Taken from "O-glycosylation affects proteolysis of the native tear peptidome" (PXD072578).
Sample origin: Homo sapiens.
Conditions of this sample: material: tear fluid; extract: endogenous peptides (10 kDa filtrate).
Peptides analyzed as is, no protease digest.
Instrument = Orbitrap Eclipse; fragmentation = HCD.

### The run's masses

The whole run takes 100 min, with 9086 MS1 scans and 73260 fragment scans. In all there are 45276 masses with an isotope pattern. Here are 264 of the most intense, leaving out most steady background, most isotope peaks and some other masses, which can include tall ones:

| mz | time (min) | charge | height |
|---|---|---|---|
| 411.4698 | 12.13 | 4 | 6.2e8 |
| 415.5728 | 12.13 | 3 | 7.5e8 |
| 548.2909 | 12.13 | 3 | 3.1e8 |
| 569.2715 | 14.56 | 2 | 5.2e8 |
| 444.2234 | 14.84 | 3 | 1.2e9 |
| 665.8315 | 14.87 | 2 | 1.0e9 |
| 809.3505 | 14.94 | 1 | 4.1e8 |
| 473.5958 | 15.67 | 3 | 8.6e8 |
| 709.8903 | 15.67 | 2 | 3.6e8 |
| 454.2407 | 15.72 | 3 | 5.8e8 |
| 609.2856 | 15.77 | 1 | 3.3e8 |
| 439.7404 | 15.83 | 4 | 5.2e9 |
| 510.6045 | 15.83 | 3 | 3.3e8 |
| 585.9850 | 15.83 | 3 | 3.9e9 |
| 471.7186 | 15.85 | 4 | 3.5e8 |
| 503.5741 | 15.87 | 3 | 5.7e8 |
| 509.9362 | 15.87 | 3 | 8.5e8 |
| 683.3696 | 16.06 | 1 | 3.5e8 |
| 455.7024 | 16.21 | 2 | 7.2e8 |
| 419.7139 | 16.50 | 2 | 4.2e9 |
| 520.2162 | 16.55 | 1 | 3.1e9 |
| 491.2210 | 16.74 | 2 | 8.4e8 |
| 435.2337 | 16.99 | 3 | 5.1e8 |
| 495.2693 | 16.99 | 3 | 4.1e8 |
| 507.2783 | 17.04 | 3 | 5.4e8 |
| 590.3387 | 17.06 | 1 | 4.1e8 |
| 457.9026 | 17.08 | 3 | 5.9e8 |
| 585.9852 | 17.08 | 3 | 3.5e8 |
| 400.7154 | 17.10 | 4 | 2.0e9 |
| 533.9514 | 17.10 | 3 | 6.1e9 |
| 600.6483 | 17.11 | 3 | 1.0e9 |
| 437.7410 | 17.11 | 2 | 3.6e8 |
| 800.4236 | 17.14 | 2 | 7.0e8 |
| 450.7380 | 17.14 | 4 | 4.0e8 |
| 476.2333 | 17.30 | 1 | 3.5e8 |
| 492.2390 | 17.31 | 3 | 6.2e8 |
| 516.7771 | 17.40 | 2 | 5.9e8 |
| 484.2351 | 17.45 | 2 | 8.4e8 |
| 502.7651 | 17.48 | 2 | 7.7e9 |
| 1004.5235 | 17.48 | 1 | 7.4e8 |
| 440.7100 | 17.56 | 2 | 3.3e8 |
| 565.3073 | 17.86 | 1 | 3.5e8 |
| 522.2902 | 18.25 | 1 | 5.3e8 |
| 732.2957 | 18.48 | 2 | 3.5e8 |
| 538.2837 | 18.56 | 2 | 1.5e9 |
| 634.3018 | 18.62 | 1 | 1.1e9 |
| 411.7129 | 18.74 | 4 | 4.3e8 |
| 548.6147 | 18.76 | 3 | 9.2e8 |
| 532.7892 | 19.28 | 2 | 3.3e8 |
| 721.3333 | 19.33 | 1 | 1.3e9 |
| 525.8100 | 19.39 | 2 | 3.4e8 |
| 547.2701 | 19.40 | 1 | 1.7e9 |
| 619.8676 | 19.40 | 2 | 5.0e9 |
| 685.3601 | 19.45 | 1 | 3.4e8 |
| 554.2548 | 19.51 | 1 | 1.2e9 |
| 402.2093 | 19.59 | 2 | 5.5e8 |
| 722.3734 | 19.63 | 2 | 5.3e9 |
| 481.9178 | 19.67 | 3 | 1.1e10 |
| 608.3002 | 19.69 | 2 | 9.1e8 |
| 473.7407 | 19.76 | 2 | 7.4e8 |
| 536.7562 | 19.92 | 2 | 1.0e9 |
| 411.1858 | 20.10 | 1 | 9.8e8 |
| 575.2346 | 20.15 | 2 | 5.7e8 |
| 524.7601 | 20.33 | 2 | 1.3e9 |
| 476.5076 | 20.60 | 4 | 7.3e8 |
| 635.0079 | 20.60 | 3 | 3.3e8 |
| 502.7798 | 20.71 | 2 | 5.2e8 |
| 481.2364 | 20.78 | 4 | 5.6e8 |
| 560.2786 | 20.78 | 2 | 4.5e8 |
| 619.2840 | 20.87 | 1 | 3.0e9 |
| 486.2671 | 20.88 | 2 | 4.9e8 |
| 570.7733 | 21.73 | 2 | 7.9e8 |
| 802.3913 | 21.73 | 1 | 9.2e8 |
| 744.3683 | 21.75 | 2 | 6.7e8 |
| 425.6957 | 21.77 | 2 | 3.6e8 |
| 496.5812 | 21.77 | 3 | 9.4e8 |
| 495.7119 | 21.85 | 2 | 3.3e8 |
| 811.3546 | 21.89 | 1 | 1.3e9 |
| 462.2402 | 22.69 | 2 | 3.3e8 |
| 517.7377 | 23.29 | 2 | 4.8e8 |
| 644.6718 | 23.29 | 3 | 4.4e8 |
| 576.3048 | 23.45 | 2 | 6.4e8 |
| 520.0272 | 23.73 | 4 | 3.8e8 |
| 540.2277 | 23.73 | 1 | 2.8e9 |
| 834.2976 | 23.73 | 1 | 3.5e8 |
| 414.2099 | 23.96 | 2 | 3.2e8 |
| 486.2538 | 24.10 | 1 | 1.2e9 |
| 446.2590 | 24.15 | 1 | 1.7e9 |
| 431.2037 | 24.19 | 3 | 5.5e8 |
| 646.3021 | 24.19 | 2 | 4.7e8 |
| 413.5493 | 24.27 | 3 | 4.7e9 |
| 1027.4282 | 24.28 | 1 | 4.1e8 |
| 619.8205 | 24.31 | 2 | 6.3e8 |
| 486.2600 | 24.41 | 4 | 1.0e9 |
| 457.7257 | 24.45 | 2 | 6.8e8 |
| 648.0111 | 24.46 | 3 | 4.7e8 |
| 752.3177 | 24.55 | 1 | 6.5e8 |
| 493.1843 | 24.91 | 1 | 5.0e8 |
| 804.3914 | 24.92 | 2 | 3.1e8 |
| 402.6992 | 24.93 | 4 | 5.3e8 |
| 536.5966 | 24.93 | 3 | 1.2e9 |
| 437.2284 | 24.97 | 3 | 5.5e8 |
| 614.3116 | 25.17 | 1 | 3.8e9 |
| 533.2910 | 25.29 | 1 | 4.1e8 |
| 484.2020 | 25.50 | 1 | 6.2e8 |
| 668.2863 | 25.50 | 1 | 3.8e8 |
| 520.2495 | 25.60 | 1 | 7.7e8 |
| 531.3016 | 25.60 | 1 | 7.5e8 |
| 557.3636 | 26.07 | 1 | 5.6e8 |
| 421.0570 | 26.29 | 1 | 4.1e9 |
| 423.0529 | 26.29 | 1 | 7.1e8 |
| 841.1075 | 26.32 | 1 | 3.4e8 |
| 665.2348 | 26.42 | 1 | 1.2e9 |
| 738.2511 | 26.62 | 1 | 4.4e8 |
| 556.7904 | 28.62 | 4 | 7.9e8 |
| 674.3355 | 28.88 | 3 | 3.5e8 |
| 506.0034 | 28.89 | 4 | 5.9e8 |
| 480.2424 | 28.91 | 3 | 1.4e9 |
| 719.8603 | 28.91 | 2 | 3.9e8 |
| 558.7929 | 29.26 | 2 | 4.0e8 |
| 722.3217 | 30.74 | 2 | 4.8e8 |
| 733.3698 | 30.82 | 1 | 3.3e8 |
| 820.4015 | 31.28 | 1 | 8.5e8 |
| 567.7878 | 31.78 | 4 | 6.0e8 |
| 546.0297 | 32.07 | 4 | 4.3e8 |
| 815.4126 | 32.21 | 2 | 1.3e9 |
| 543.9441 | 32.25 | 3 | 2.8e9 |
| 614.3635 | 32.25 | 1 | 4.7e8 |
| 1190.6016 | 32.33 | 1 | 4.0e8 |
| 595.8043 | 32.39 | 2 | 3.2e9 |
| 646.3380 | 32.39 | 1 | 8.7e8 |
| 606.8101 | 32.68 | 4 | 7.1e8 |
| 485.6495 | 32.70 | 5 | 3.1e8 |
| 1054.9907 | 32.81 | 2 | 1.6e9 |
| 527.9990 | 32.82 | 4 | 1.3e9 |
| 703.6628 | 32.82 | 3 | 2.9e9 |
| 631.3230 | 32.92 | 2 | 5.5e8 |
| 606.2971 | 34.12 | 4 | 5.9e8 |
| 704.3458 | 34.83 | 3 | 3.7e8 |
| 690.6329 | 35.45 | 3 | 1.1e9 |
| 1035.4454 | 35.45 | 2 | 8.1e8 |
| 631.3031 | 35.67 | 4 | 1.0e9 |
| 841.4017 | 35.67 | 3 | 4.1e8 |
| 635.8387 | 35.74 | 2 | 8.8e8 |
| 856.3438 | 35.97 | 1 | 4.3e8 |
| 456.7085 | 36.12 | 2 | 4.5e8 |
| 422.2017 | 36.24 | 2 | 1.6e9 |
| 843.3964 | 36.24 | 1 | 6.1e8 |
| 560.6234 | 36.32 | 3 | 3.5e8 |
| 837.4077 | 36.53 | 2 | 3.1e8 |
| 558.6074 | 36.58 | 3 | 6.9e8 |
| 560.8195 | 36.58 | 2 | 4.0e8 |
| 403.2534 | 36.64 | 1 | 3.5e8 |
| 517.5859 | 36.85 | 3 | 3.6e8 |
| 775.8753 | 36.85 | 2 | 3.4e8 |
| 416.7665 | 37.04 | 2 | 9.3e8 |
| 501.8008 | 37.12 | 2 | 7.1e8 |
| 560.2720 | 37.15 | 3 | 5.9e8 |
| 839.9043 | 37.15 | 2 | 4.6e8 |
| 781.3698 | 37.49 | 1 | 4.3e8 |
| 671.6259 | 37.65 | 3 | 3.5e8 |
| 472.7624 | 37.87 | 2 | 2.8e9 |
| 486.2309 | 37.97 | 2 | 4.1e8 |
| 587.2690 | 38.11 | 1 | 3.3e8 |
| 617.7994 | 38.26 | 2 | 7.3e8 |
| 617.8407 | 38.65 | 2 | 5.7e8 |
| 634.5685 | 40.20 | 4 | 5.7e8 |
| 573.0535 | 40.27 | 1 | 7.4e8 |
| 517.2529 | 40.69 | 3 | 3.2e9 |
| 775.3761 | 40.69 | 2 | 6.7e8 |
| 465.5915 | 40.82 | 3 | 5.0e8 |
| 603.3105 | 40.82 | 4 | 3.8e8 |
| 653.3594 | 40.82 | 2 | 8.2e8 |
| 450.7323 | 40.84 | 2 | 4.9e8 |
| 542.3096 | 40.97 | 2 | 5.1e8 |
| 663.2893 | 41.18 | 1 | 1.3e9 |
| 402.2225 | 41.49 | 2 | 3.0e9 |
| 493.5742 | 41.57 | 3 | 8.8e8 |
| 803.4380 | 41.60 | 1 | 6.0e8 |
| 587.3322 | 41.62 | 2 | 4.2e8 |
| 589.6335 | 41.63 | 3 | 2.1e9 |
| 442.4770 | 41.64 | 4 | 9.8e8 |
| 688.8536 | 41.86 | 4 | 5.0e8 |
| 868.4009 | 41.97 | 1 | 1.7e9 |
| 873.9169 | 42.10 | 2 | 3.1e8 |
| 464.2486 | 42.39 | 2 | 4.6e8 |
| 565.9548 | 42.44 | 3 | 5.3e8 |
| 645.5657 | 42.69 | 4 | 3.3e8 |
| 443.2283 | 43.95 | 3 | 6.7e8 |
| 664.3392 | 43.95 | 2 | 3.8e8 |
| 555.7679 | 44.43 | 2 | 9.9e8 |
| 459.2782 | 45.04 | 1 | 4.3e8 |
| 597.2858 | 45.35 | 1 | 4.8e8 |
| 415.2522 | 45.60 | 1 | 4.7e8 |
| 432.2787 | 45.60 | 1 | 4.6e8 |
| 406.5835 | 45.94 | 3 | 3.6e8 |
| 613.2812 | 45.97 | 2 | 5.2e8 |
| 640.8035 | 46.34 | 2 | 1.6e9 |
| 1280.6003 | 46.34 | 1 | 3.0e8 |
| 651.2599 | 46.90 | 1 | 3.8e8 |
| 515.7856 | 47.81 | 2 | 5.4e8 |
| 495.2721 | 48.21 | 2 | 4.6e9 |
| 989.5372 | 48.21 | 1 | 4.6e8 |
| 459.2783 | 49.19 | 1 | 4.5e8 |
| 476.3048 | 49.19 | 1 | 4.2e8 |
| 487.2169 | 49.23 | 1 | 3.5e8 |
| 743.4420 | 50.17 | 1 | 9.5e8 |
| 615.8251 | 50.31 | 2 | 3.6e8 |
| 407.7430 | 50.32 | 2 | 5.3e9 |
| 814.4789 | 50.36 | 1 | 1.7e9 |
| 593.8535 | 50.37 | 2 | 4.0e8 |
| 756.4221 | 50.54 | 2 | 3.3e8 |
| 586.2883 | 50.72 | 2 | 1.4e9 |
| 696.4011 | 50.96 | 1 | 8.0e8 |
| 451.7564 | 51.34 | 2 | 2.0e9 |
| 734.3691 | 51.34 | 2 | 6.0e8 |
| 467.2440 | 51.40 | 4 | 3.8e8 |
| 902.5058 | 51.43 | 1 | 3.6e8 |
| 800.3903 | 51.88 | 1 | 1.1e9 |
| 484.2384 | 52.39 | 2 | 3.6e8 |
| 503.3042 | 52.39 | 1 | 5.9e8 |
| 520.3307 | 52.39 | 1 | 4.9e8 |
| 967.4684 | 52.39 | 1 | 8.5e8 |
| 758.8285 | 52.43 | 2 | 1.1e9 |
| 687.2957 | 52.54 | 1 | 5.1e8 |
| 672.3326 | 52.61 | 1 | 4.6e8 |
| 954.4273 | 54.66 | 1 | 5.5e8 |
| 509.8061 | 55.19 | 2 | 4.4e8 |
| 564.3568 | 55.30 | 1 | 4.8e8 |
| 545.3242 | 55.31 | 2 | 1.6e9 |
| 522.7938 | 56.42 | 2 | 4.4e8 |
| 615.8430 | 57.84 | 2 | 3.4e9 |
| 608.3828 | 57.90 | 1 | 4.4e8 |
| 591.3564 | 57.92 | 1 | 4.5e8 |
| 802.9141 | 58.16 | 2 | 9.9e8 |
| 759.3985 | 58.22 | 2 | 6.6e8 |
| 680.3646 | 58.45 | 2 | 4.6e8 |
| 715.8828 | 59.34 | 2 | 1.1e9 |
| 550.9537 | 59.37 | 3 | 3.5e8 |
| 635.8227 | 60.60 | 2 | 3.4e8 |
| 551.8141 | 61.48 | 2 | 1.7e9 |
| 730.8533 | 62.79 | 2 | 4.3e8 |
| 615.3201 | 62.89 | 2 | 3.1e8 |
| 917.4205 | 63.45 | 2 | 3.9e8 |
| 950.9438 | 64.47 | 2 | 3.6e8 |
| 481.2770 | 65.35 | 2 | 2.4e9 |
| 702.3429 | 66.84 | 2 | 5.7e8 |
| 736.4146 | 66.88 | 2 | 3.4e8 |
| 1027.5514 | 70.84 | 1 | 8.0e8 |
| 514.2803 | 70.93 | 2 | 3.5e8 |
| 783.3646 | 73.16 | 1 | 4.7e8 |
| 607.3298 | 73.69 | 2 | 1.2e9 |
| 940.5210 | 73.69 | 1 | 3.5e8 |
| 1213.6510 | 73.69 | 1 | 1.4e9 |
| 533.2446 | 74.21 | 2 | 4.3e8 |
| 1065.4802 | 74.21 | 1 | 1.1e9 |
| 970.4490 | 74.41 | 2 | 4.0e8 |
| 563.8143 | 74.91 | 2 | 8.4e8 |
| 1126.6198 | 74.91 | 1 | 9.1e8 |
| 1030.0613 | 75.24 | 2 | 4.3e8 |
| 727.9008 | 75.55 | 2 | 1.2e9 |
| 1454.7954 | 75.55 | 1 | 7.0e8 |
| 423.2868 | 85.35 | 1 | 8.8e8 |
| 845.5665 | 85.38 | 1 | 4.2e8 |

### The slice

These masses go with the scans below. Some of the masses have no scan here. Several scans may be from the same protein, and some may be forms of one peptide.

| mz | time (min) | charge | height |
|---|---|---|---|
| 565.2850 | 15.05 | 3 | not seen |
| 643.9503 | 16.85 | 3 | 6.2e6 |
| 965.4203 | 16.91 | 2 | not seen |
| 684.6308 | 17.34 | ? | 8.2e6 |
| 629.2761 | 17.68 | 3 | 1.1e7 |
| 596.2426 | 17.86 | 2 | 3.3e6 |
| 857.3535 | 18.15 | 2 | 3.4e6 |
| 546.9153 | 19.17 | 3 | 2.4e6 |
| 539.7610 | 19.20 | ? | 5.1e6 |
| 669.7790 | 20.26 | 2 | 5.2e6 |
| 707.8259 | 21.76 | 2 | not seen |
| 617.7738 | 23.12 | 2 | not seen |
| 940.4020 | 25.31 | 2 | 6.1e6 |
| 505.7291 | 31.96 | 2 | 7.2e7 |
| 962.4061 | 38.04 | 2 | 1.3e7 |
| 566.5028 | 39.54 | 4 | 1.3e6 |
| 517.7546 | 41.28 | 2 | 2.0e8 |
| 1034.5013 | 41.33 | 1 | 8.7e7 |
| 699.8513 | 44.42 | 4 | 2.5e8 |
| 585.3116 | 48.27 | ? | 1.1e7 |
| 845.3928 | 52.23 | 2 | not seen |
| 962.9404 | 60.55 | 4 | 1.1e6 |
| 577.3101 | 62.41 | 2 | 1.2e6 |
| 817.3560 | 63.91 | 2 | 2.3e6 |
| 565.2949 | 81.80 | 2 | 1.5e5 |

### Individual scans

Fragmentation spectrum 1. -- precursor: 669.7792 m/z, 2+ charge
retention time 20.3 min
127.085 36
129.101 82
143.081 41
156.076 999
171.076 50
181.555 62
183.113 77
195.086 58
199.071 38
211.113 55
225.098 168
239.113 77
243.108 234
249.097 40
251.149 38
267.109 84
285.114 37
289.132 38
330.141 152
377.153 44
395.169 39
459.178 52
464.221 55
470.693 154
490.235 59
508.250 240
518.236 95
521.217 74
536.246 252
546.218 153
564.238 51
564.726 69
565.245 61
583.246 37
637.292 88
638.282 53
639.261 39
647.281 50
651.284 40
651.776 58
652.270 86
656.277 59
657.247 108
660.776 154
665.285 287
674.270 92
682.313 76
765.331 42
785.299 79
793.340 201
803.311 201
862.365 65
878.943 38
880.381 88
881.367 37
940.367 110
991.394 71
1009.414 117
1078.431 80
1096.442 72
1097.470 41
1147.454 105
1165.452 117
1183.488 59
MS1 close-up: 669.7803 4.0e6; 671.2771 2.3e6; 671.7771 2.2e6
Fragment assignments: 156.076: y1 +H, 243.108: y2 +S, 330.141: y3 +S, 459.178: y4 +E, 546.218: y5 +S, 674.270: y6 +Q, 803.311: y7 +E, 940.367: y8 +H, 470.693: y8++, 521.217: y9++ +T, 564.726: y10++ +S, 536.246: b5, 665.285: b6 +E, 793.340: b7 +Q, 880.381: b8 +S, 1009.414: b9 +E, 1096.442: b10 +S, 1183.488: b11 +S, 225.098: y2-H2O, 657.247: y6-NH3, 785.299: y7-H2O, 518.236: b5-H2O, 647.281: b6-H2O, 862.365: b8-H2O, 991.394: b9-H2O, 1078.431: b10-H2O, 583.246: b11-H2O++, 183.113: a2, 508.250: a5, 637.292: a6, 660.776: p-H2O++, 239.113: TH internal, 249.097: HE-H2O internal, 267.109: HE internal, 377.153: HEQ-H2O internal, 395.169: HEQ internal
Matches:
- [-17.0265]-QVSTHEQSESSH (very high, 99%)
Source protein: Filaggrin (FLG, P20930), a common contaminant

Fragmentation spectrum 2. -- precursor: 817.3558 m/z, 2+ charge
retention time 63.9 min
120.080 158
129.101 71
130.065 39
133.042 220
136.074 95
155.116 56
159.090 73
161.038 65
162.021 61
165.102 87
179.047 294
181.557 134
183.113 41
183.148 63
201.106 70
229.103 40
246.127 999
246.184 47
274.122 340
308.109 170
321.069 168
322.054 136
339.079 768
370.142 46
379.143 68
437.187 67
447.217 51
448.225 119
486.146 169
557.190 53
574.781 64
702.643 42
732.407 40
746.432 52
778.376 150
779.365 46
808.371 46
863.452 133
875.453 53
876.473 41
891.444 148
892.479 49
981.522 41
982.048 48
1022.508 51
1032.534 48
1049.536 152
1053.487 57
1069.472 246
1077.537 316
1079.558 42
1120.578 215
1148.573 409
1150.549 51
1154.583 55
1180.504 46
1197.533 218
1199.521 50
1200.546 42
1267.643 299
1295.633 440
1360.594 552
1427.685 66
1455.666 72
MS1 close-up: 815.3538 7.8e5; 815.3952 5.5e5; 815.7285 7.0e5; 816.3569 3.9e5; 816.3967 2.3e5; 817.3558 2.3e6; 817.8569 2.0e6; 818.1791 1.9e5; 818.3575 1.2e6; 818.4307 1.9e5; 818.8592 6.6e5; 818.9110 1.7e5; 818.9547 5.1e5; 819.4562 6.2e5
Fragment assignments: 179.047: y1 +C[+57.0215], 339.079: y2 +C[+57.0215], 486.146: y3 +F, 557.190: y4 +A, 1069.472: y8, 1197.533: y9 +Q, 1360.594: y10 +Y, 274.122: b2 +C[+57.0215]I, 437.187: b3 +Y, 778.376: b6 +QGR, 891.444: b7 +L, 1077.537: b8 +W, 1148.573: b9 +A, 574.781: b9++, 1295.633: b10 +F, 1455.666: b11 +C[+57.0215], 161.038: y1-H2O, 321.069: y2-H2O, 1180.504: y9-NH3, 133.042: a1, 246.127: a2, 863.452: a7, 1049.536: a8, 1120.578: a9, 1267.643: a10, 308.109: FC[+57.0215] internal, 379.143: AFC[+57.0215] internal, 120.080: F immonium, 136.074: Y immonium, 159.090: W immonium
Matches:
- C[+57.0215]IYQGRLWAFC[+57.0215]C[+57.0215] (very high, 99%)
Source protein: Neutrophil defensin 1 (DEFA1, P59665) (or a close relative)

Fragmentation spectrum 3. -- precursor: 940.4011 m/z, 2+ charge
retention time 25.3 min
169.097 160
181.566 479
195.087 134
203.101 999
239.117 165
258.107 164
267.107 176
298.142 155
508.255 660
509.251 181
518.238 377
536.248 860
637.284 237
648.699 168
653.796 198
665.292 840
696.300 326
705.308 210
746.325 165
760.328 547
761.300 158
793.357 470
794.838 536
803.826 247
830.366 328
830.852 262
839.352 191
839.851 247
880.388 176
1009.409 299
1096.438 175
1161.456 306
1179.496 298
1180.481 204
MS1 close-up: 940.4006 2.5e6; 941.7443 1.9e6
Fragment assignments: 203.101: y2 +PS, 298.142: b3 +[-17.0265]-QVS, 536.248: b5 +TH, 665.292: b6 +E, 793.357: b7 +Q, 880.388: b8 +S, 1009.409: b9 +E, 1096.438: b10 +S, 696.300: b13++ +THG, 760.328: b14++ +Q, 803.826: b15++ +S, 839.352: b16++ +A, 518.238: b5-H2O, 1179.496: b11-H2O, 1180.481: b11-NH3, 794.838: b15-H2O++, 830.366: b16-H2O++, 830.852: b16-NH3++, 508.255: a5, 169.097: AP internal, 195.087: HG internal, 239.117: TH internal, 839.851: b16++ M+1
Matches:
- [-17.0265]-QVSTHEQSESTHGQSAPS (very high, 99%)
Source protein: Filaggrin (FLG, P20930), a common contaminant

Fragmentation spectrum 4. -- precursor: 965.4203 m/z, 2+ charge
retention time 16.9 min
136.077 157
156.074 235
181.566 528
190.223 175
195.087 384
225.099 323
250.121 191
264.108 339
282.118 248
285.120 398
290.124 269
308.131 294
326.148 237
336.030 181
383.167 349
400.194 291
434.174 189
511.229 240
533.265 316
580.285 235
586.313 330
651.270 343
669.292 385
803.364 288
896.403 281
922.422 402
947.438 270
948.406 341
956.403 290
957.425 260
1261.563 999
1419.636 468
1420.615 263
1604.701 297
Fragment assignments: 434.174: y3 +HYD, 1261.563: y12, 1419.636: y14 +SA, 1604.701: y16 +GQ, 326.148: b3 +STH, 383.167: b4 +G, 511.229: b5 +Q, 669.292: b7 +SA, 308.131: b3-H2O, 956.403: p-H2O++, 136.077: Y immonium
Matches:
- STHGQSAPSTGGRQGSHYD (high, 90%)
Source protein: Filaggrin (FLG, P20930), a common contaminant

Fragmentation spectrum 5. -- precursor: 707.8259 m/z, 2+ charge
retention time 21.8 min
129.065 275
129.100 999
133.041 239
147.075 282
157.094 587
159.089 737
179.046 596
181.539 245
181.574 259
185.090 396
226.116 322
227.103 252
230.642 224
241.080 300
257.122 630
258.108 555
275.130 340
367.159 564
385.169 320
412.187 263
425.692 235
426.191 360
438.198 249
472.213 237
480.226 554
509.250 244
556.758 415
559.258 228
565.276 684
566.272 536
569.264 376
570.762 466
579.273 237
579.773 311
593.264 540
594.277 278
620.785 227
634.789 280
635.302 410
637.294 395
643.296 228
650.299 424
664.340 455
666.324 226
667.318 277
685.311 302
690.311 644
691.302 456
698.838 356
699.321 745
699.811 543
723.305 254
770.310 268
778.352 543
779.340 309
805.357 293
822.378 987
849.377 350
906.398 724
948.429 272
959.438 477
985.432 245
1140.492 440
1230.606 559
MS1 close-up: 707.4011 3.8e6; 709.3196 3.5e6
Fragment assignments: 147.075: y1 +Q, 275.130: y2 +Q, 412.187: y3 +H, 509.250: y4 +P, 566.272: y5 +G, 637.294: y6 +A, 822.378: y8 +GQ, 959.438: y9 +H, 480.226: y9++, 559.258: y11++ +SA, 385.169: b4, 593.264: b6 +AH, 650.299: b7 +G, 778.352: b8 +Q, 849.377: b9 +A, 906.398: b10 +G, 1140.492: b12 +PH, 570.762: b12++, 634.789: b13++ +Q, 129.065: y1-H2O, 257.122: y2-H2O, 258.108: y2-NH3, 805.357: y8-NH3, 643.296: y13-H2O++, 367.159: b4-H2O, 438.198: b5-H2O, 985.432: b11-H2O, 699.321: p-NH3++, 226.116: AGP internal
Matches:
- [-17.0265]-QSVSAHGQAGPHQQ (very high, 99%)
Source protein: Filaggrin (FLG, P20930), a common contaminant

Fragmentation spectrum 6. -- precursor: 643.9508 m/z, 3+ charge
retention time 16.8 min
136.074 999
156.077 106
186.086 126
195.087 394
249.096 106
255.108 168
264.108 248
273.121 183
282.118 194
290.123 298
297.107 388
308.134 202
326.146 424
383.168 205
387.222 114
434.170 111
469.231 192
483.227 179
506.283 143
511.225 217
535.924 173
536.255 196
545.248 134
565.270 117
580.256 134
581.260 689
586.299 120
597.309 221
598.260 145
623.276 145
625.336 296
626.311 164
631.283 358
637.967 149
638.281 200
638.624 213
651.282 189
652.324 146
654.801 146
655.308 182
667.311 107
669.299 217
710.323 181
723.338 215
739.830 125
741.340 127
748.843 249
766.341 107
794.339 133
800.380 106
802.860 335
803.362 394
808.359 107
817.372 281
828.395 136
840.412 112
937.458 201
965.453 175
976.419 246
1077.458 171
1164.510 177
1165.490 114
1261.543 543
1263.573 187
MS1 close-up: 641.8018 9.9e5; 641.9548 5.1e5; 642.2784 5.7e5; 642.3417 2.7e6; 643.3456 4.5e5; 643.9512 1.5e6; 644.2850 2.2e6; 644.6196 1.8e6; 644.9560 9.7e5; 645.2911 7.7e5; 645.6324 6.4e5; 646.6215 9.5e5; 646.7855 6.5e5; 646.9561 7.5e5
The same neutral mass as scan 4, in a different charge state and at about the same time. Shared peaks include that scan's b3, b4, b5, b7, y3 and y12.
Fragment assignments: 297.107: y2 +YD, 434.170: y3 +H, 976.419: y9, 1077.458: y10 +T, 1164.510: y11 +S, 1261.543: y12 +P, 631.283: y12++, 710.323: y14++ +SA, 802.860: y16++ +GQ, 581.260: y17+++ +H, 326.146: b3 +STH, 383.168: b4 +G, 511.225: b5 +Q, 598.260: b6 +S, 669.299: b7 +A, 766.341: b8 +P, 748.843: b16++, 817.372: b17++ +H, 794.339: y16-NH3++, 308.134: b3-H2O, 580.256: b6-H2O, 651.282: b7-H2O, 739.830: b16-H2O++, 808.359: b17-H2O++, 638.281: p-NH3+++, 186.086: GQ internal, 195.087: HG internal, 255.108: GQS-H2O internal, 264.108: GSH-H2O internal, 273.121: GQS internal, 282.118: GSH internal, 136.074: Y immonium, 803.362: y16++ M+1
Matches:
- STHGQSAPSTGGRQGSHYD (very high, 99%)
Source protein: Filaggrin (FLG, P20930), a common contaminant

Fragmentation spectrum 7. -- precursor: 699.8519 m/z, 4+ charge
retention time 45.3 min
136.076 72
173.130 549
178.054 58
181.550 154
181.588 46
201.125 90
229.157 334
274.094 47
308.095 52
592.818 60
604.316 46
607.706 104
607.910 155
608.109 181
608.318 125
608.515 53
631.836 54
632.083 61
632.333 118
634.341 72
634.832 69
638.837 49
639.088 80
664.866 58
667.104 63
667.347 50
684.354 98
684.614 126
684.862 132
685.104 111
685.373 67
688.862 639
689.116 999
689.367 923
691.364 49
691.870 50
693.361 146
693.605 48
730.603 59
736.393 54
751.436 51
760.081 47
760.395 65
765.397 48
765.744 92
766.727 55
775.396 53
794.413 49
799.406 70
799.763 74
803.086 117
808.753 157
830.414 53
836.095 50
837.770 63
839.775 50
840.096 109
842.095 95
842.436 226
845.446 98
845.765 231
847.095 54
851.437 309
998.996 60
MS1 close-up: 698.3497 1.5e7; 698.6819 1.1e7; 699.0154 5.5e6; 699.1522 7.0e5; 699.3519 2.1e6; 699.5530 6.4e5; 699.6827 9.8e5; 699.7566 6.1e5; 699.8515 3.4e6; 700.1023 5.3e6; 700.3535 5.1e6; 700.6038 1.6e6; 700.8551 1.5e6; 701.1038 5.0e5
Fragment assignments: nothing assigned
Matches: no peptide assigned

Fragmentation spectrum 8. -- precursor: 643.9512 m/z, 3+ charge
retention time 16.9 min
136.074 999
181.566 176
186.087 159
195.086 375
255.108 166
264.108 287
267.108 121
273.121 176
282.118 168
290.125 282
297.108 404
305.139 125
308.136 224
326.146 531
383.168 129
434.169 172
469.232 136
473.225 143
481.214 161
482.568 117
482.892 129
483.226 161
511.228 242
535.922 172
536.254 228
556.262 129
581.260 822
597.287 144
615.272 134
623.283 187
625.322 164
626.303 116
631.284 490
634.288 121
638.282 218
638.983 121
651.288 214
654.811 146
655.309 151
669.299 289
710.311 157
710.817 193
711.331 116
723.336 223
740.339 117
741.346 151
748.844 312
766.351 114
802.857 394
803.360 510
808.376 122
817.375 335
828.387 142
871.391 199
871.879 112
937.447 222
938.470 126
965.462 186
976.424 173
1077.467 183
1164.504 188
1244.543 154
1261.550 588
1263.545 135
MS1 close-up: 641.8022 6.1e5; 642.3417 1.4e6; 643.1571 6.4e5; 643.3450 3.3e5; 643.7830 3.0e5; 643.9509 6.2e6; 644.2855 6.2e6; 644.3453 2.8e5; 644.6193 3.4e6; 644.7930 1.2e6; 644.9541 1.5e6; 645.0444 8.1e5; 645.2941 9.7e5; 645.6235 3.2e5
Same precursor as scan 6 and at about the same time. Recurring here: that scan's y9, y10, y11, y12, y12++, y14++, y16++ and y17+++.
Fragment assignments: 297.108: y2 +YD, 434.169: y3 +H, 976.424: y9, 1077.467: y10 +T, 1164.504: y11 +S, 1261.550: y12 +P, 631.284: y12++, 710.311: y14++ +SA, 802.857: y16++ +GQ, 871.391: y17++ +H, 581.260: y17+++, 326.146: b3 +STH, 383.168: b4 +G, 511.228: b5 +Q, 669.299: b7 +SA, 766.351: b8 +P, 748.844: b16++, 817.375: b17++ +H, 1244.543: y12-NH3, 308.136: b3-H2O, 651.288: b7-H2O, 740.339: b16-NH3++, 808.376: b17-H2O++, 638.282: p-NH3+++, 186.087: GQ internal, 195.086: HG internal, 255.108: GQS-H2O internal, 264.108: GSH-H2O internal, 273.121: GQS internal, 282.118: GSH internal, 136.074: Y immonium, 710.817: y14++ M+1, 803.360: y16++ M+1
Matches:
- STHGQSAPSTGGRQGSHYD (very high, 99%)
Source protein: Filaggrin (FLG, P20930), a common contaminant

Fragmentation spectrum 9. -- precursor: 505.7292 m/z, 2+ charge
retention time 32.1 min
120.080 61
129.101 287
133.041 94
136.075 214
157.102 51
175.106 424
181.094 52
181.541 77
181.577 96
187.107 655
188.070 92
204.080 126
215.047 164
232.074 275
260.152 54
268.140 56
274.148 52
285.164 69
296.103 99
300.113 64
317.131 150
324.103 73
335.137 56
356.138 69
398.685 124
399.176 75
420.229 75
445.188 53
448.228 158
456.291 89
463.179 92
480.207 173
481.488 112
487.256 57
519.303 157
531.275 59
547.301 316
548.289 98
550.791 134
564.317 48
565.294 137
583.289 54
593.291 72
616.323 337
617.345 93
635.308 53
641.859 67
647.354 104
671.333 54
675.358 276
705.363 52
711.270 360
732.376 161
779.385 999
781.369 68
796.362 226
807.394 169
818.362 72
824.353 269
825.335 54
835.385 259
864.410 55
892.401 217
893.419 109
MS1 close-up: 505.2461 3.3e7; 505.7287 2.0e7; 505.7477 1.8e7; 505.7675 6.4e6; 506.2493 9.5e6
Fragment assignments: 187.107: y2 +PA, 456.291: y4 +RI, 616.323: y5 +C[+57.0215], 779.385: y6 +Y, 232.074: b2 +AC[+57.0215], 711.270: b5 +YC[+57.0215]R, 356.138: b5++, 824.353: b6 +I, 204.080: a2, 796.362: a6, 133.041: C(cam) immonium, 136.075: Y immonium
Matches:
- AC[+57.0215]YC[+57.0215]RIPA (very high, 99%)
Source protein: Neutrophil defensin 1 (DEFA1, P59665)

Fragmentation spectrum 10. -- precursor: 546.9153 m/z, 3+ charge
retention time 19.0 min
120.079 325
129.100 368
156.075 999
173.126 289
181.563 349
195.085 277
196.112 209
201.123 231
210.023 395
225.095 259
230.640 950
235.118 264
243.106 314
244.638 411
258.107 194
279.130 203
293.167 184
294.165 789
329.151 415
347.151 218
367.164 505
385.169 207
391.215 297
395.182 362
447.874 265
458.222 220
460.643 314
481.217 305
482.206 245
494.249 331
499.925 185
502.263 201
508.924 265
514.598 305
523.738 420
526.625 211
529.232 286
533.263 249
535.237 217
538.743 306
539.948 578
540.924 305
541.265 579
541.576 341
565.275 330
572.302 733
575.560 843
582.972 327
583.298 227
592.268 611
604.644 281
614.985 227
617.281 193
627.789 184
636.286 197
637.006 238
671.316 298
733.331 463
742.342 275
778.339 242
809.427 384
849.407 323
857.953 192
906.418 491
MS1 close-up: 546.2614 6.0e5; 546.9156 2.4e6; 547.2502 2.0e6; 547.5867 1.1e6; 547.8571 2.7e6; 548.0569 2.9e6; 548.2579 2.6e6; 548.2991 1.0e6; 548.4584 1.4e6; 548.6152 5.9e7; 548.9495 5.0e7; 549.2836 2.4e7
Against scan 5, the neutral mass is about 224.09 Da heavier. Shared peaks include that scan's b4, b8 and b10. Moved by the same mass, divided by the ion's charge: that scan's y3 to 636.286 (y5 here), y4 to 733.331 (y6 here), y9++ to 592.268 (y11++ here), y11++ to 671.316 (y13++ here).
Fragment assignments: 156.075: y1 +H, 243.106: y2 +S, 636.286: y5 +HQQ, 733.331: y6 +P, 523.738: y10++, 592.268: y11++ +H, 627.789: y12++ +A, 671.316: y13++ +S, 385.169: b4, 778.339: b8, 906.418: b10 +AG, 742.342: b15++, 225.095: y2-H2O, 481.217: y4-H2O, 482.206: y4-NH3, 367.164: b4-H2O, 540.924: p-H2O+++
Matches:
- [-17.0265]-QSVSAHGQAGPHQQSH (very high, 99%)
Source protein: Filaggrin (FLG, P20930), a common contaminant

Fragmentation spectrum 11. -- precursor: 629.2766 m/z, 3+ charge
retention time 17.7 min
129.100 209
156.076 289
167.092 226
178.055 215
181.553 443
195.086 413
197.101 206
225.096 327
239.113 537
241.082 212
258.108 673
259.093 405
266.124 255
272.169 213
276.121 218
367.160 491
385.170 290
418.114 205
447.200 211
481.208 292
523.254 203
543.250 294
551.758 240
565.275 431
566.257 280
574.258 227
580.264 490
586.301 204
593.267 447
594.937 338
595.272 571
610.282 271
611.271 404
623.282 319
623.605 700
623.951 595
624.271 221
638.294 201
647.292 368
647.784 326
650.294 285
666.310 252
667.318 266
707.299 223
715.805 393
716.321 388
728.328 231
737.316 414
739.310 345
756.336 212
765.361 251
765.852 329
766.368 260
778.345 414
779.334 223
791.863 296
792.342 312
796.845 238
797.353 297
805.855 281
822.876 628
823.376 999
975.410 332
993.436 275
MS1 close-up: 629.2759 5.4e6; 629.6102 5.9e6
Fragment assignments: 276.121: y2 +QE, 756.336: y6, 447.200: y7++ +H, 647.292: y12++, 715.805: y13++ +H, 385.170: b4, 593.267: b6 +AH, 650.294: b7 +G, 778.345: b8 +Q, 993.436: b11 +AGS, 737.316: b15++, 805.855: b16++ +H, 258.108: y2-H2O, 259.093: y2-NH3, 739.310: y6-NH3, 707.299: y13-NH3++, 367.160: b4-H2O, 975.410: b11-H2O, 728.328: b15-H2O++, 796.845: b16-H2O++, 797.353: b16-NH3++, 565.275: a6, 623.282: p-H2O+++, 623.605: p-NH3+++, 266.124: AHG internal
Matches:
- [-17.0265]-QSVSAHGQAGSHQQSHQE (very high, 99%)
Source protein: Filaggrin (FLG, P20930), a common contaminant

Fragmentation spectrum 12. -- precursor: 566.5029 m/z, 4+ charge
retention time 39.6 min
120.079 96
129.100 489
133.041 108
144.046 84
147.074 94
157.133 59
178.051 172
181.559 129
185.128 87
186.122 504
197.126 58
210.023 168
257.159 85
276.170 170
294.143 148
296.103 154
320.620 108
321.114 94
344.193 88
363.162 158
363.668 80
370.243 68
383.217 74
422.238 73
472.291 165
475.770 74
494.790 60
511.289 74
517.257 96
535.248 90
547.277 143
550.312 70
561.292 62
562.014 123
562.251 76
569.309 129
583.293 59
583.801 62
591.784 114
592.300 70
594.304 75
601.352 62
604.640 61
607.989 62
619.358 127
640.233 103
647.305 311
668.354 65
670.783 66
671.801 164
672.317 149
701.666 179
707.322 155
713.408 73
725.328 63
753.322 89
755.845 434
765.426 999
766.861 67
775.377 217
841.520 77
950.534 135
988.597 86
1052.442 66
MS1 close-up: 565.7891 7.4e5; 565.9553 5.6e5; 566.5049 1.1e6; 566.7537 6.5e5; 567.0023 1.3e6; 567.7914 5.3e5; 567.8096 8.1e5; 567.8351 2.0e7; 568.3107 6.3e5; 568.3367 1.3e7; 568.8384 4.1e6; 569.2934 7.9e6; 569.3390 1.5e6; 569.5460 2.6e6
Fragment assignments: 535.248: y9++, 591.784: y10++ +I, 671.801: y11++ +C[+57.0215], 707.322: y12++ +A, 755.845: y13++ +P, 647.305: y16+++ +C[+57.0215]RI, 701.666: y17+++ +Y, 640.233: b4, 320.620: b4++, 753.322: b5 +I, 1052.442: y9-NH3, 133.041: a1, 296.103: a2, 562.251: p-NH3++++
Matches:
- C[+57.0215]YC[+57.0215]RIPAC[+57.0215]IAGERRYGTC[+57.0215] (high, 90%)
Source protein: Neutrophil defensin 1 (DEFA1, P59665) (or a close relative)

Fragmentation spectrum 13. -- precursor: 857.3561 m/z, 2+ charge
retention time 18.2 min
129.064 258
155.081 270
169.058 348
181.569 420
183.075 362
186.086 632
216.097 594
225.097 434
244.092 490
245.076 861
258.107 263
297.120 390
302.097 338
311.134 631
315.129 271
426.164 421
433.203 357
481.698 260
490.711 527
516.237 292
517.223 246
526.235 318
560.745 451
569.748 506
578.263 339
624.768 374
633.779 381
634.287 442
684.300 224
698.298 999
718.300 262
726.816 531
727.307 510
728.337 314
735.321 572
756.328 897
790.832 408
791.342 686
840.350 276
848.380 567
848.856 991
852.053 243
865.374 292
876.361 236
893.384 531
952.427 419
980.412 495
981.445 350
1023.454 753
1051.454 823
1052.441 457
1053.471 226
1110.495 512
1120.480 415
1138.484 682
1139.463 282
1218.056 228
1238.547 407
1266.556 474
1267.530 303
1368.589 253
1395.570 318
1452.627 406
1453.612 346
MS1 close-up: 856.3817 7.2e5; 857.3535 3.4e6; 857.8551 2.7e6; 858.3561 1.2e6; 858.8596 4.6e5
Fragment assignments: 183.075: b2 +[-17.0265]-QA, 311.134: b3 +Q, 426.164: b4 +D, 756.328: b7 +SSR, 893.384: b8 +H, 980.412: b9 +S, 490.711: b9++, 1051.454: b10 +A, 526.235: b10++, 1138.484: b11 +S, 569.748: b11++, 1266.556: b12 +Q, 633.779: b12++, 1395.570: b13 +E, 698.298: b13++, 1452.627: b14 +G, 726.816: b14++, 790.832: b15++ +Q, 244.092: y2-H2O, 245.076: y2-NH3, 302.097: y3-NH3, 876.361: b8-NH3, 481.698: b9-H2O++, 517.223: b10-H2O++, 1120.480: b11-H2O, 560.745: b11-H2O++, 624.768: b12-H2O++, 718.300: b14-NH3++, 155.081: a2, 728.337: a7, 952.427: a9, 1023.454: a10, 1110.495: a11, 1238.547: a12, 848.856: p-NH3++, 186.086: GQ internal, 216.097: SQ internal, 225.097: HS internal, 258.107: QE internal, 315.129: AQD internal, 634.287: b12++ M+1
Matches:
- [-17.0265]-QAQDSSRHSASQEGQD (very high, 99%)
Source protein: Filaggrin (FLG, P20930), a common contaminant

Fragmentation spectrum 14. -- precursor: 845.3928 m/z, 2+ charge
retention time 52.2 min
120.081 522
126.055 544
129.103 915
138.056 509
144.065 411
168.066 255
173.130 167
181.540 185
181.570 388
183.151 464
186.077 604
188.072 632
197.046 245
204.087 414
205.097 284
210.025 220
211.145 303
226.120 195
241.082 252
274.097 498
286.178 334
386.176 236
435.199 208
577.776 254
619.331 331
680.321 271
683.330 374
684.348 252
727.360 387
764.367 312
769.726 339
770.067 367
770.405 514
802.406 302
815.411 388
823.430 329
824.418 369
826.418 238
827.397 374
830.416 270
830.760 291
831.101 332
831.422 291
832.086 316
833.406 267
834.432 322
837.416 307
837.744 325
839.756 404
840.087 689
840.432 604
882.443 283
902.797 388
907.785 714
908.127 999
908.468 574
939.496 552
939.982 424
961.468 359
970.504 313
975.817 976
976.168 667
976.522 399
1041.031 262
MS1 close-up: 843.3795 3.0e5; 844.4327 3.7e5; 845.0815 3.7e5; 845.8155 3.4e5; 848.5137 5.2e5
Fragment assignments: nothing assigned
Matches: no confident match

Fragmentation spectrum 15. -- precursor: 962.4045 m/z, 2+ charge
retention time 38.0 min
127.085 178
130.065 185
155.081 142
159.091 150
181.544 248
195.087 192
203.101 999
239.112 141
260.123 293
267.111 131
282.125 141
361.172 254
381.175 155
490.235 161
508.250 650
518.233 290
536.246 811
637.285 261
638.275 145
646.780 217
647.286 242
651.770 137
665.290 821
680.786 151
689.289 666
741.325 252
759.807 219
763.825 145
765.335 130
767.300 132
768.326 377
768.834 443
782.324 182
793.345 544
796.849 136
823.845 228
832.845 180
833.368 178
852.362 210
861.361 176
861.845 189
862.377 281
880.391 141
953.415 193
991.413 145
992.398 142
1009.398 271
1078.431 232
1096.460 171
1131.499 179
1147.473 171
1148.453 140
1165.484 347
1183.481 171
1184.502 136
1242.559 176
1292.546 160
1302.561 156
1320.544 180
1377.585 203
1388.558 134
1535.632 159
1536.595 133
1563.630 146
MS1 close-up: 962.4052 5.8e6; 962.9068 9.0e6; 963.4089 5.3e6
Against scan 1, this peptide measures about 585.25 Da heavier. Recurring here: scan 1's b5, b6, b7, b8, b10 and b11. Moved by the same mass: that scan's y1 to 741.325 (y7 here), y7 to 1388.558 (y13 here).
Fragment assignments: 203.101: y2 +PS, 260.123: y3 +G, 361.172: y4 +T, 741.325: y7 +HGW, 1388.558: y13, 536.246: b5, 665.290: b6 +E, 793.345: b7 +Q, 880.391: b8 +S, 1096.460: b10 +ES, 1183.481: b11 +S, 1320.544: b12 +H, 1377.585: b13 +G, 689.289: b13++, 1563.630: b14 +W, 782.324: b14++, 832.845: b15++ +T, 861.361: b16++ +G, 381.175: b4-H2O, 518.233: b5-H2O, 647.286: b6-H2O, 862.377: b8-H2O, 991.413: b9-H2O, 992.398: b9-NH3, 1078.431: b10-H2O, 1165.484: b11-H2O, 651.770: b12-H2O++, 680.786: b13-NH3++, 823.845: b15-H2O++, 852.362: b16-H2O++, 508.250: a5, 1292.546: a12, 953.415: p-H2O++, 127.085: GP-CO internal, 155.081: GP internal, 195.087: HG internal, 239.112: TH internal, 267.111: HE internal, 159.091: W immonium
Matches:
- [-17.0265]-QVSTHEQSESSHGWTGPS (very high, 99%)
Source protein: Filaggrin (FLG, P20930), a common contaminant

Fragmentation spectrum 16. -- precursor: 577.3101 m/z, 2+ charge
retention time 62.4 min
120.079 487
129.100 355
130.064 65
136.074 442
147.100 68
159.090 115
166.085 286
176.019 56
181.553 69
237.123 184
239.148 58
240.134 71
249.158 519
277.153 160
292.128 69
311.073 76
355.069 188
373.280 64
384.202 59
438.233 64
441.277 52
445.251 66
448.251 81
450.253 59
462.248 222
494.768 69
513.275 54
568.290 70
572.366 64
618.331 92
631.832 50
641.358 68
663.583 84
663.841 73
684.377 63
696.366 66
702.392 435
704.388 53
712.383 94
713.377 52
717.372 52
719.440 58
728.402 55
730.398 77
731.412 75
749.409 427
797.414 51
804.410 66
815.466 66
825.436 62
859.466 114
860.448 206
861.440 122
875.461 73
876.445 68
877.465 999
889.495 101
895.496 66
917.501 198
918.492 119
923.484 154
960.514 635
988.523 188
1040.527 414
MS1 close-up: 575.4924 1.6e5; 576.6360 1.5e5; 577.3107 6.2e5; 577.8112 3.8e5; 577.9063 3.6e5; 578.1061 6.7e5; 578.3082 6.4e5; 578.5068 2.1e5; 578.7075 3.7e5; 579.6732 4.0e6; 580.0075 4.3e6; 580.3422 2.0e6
Fragment assignments: 166.085: y1 +F, 237.123: y2 +A, 749.409: y6, 877.465: y7 +Q, 1040.527: y8 +Y, 277.153: b2 +IY, 618.331: b5 +QGR, 731.412: b6 +L, 917.501: b7 +W, 988.523: b8 +A, 494.768: b8++, 860.448: y7-NH3, 450.253: b7-H2O++, 249.158: a2, 889.495: a7, 292.128: YQ internal, 120.079: F immonium, 136.074: Y immonium, 159.090: W immonium
Matches:
- IYQGRLWAF (very high, 99%)
Source protein: Neutrophil defensin 1 (DEFA1, P59665) (or a close relative)

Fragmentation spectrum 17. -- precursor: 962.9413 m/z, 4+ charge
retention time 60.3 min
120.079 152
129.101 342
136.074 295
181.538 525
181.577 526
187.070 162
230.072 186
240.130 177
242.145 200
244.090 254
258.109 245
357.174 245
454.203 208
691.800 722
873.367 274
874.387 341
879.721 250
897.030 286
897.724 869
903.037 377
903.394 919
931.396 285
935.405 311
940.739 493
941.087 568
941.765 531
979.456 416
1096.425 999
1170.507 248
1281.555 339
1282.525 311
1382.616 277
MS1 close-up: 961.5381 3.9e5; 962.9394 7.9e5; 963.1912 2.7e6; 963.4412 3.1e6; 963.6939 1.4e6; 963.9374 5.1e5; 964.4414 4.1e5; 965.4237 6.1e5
Fragment assignments: nothing assigned
Matches: unidentified

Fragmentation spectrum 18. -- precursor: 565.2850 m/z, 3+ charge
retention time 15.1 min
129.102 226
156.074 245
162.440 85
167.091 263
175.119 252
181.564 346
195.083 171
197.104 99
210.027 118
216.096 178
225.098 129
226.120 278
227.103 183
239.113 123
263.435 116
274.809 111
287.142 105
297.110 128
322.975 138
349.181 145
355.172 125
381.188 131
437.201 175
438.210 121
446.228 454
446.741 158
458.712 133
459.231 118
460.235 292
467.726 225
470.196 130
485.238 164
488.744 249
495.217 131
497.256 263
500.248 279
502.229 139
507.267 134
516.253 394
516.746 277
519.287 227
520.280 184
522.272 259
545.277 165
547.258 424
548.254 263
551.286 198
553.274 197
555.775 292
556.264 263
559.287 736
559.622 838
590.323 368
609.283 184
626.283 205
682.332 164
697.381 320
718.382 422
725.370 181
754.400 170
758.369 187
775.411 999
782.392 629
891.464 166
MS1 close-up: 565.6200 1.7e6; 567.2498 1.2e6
Fragment assignments: 175.119: y1 +R, 519.287: y5, 590.323: y6 +A, 718.382: y7 +Q, 775.411: y8 +G, 485.238: y10++ +GH, 682.332: y14++, 507.267: y15+++ +R, 725.370: b7, 782.392: b8 +G, 460.235: b9++ +H, 488.744: b10++ +G, 758.369: y8-NH3, 754.400: a8, 559.287: p-H2O+++, 559.622: p-NH3+++
Matches:
- SSRHSGIGHGQASSAVR (very high, 99%)
Source protein: Filaggrin (FLG, P20930), a common contaminant

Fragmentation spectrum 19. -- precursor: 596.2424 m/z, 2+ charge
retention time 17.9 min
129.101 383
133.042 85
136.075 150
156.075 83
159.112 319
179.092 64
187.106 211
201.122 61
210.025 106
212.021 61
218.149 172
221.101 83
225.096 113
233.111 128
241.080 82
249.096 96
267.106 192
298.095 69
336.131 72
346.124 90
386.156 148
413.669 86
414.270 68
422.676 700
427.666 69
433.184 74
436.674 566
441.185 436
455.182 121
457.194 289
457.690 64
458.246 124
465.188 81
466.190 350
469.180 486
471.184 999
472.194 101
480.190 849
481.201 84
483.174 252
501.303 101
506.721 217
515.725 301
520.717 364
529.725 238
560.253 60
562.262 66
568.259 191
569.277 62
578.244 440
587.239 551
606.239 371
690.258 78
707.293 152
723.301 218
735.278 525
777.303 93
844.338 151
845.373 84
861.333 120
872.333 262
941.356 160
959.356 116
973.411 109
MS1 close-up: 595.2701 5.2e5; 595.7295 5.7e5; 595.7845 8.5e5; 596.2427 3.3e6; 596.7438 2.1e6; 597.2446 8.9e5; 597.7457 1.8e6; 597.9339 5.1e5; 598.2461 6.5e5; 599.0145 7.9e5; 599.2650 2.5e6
Fragment assignments: 233.111: y2 +VD, 457.194: y4 +HS, 723.301: y6 +HE, 469.180: b4, 606.239: b5 +H, 735.278: b6 +E, 872.333: b7 +H, 436.674: b7++, 959.356: b8 +S, 480.190: b8++, 529.725: b9++ +V, 427.666: b7-H2O++, 941.356: b8-H2O, 471.184: b8-H2O++, 520.717: b9-H2O++, 441.185: a4, 578.244: a5, 844.338: a7, 587.239: p-H2O++, 159.112: SV-CO internal, 187.106: SV internal, 225.096: HS internal, 249.096: HE-H2O internal, 267.106: HE internal, 136.075: Y immonium
Matches:
- [-17.0265]-QGYHHEHSVD (high, 95%)
Source protein: Filaggrin (FLG, P20930), a common contaminant

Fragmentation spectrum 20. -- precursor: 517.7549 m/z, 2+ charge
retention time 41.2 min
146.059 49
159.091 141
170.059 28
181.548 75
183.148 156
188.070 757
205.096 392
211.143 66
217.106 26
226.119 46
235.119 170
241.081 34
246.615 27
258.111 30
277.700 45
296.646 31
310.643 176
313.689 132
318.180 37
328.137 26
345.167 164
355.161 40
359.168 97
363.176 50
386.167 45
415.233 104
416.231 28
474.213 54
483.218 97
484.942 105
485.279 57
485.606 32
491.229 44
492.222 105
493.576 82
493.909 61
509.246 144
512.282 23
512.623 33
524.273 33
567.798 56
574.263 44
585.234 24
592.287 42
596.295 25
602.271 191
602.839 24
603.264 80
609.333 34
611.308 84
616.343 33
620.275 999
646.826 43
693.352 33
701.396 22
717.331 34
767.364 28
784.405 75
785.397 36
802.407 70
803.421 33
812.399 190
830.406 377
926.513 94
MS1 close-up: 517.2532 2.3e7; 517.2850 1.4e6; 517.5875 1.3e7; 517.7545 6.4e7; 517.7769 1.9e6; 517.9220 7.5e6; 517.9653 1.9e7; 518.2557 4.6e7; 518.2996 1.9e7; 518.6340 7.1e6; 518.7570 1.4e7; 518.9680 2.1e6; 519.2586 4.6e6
Fragment assignments: 205.096: y1 +W, 318.180: y2 +L, 415.233: y3 +P, 235.119: b2 +HP, 363.176: b3 +Q, 492.222: b4 +E, 246.615: b4++, 620.275: b5 +Q, 310.643: b5++, 717.331: b6 +P, 359.168: b6++, 830.406: b7 +L, 217.106: b2-H2O, 345.167: b3-H2O, 474.213: b4-H2O, 602.271: b5-H2O, 812.399: b7-H2O, 509.246: p-NH3++, 183.148: PL-CO internal, 211.143: PL internal, 226.119: PQ internal, 355.161: PQE internal, 386.167: QEQ internal, 483.218: PQEQ internal, 693.352: PQEQPL internal, 159.091: W immonium
Matches:
- HPQEQPLW (high, 90%)
Source protein: Proline-rich protein 4 (PRR4, Q16378)

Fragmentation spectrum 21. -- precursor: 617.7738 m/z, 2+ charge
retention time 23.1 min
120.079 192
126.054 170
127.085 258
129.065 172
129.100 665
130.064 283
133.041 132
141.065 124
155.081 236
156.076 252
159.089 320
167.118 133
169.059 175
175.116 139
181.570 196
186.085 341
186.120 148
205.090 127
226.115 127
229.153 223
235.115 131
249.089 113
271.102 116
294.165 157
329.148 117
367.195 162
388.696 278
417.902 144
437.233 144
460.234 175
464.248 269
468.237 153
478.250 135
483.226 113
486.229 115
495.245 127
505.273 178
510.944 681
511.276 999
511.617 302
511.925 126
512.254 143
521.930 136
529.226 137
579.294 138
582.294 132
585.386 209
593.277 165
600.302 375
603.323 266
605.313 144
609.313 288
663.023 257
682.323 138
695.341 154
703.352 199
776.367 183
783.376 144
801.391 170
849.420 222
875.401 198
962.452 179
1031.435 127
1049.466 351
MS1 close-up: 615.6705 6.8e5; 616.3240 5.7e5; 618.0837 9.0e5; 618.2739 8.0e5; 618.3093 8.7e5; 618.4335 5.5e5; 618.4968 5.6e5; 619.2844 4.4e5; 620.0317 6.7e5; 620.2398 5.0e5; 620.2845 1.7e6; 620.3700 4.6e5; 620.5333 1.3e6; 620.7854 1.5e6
Fragment assignments: nothing assigned
Matches: no reliable match

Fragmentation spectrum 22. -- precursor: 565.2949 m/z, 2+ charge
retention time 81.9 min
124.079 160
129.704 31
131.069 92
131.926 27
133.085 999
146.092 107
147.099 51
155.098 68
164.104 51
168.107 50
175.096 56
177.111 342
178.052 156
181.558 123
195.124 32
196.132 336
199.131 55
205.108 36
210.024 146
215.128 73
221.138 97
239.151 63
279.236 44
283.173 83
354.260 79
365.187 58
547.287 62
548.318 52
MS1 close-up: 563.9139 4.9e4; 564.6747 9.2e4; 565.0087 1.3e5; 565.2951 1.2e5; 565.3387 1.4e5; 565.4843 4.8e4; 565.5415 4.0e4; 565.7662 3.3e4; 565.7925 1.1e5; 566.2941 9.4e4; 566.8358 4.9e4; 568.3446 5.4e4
Fragment assignments: nothing assigned
Matches: not identified

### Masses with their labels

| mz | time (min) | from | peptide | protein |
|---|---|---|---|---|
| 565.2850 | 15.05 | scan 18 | SSRHSGIGHGQASSAVR | FLG, a contaminant |
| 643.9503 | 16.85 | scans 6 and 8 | STHGQSAPSTGGRQGSHYD | FLG, a contaminant |
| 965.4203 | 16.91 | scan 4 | STHGQSAPSTGGRQGSHYD | FLG, a contaminant |
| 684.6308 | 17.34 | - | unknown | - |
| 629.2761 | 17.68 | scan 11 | [-17.0265]-QSVSAHGQAGSHQQSHQE | FLG, a contaminant |
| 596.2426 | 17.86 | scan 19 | [-17.0265]-QGYHHEHSVD | FLG, a contaminant |
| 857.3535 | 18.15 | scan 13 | [-17.0265]-QAQDSSRHSASQEGQD | FLG, a contaminant |
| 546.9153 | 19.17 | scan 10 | [-17.0265]-QSVSAHGQAGPHQQSH | FLG, a contaminant |
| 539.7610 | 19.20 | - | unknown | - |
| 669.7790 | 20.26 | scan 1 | [-17.0265]-QVSTHEQSESSH | FLG, a contaminant |
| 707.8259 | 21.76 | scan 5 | [-17.0265]-QSVSAHGQAGPHQQ | FLG, a contaminant |
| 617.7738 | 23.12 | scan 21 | unknown | - |
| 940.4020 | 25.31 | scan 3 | [-17.0265]-QVSTHEQSESTHGQSAPS | FLG, a contaminant |
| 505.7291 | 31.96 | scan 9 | AC[+57.0215]YC[+57.0215]RIPA | DEFA1 |
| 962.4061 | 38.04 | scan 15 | [-17.0265]-QVSTHEQSESSHGWTGPS | FLG, a contaminant |
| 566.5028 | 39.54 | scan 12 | C[+57.0215]YC[+57.0215]RIPAC[+57.0215]IAGERRYGTC[+57.0215] | DEFA1 (or a close relative) |
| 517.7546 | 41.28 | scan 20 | HPQEQPLW | PRR4 |
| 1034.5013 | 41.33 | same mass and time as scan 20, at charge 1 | HPQEQPLW | PRR4 |
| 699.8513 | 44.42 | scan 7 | unknown | - |
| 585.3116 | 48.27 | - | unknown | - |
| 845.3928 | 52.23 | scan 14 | unknown | - |
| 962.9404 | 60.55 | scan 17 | unknown | - |
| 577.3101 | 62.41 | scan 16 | IYQGRLWAF | DEFA1 (or a close relative) |
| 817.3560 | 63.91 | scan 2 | C[+57.0215]IYQGRLWAFC[+57.0215]C[+57.0215] | DEFA1 (or a close relative) |
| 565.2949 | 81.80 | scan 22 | unknown | - |

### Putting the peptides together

- Scans 1, 3, 4, 5, 6, 8, 10, 11, 13, 15, 18 and 19: 10 peptides of Filaggrin (FLG, P20930), a common contaminant. These scans cover residues 1408-1423, 2016-2032, 2093-2136, 2705-2722, 2741-2758 and 2798-2807 of its 4061 residues.
- Scans 2, 9, 12 and 16: 4 peptides of Neutrophil defensin 1 (DEFA1, P59665). These scans cover residues 65-94 of its 94 residues. 3 of the peptides could also come from a close relative.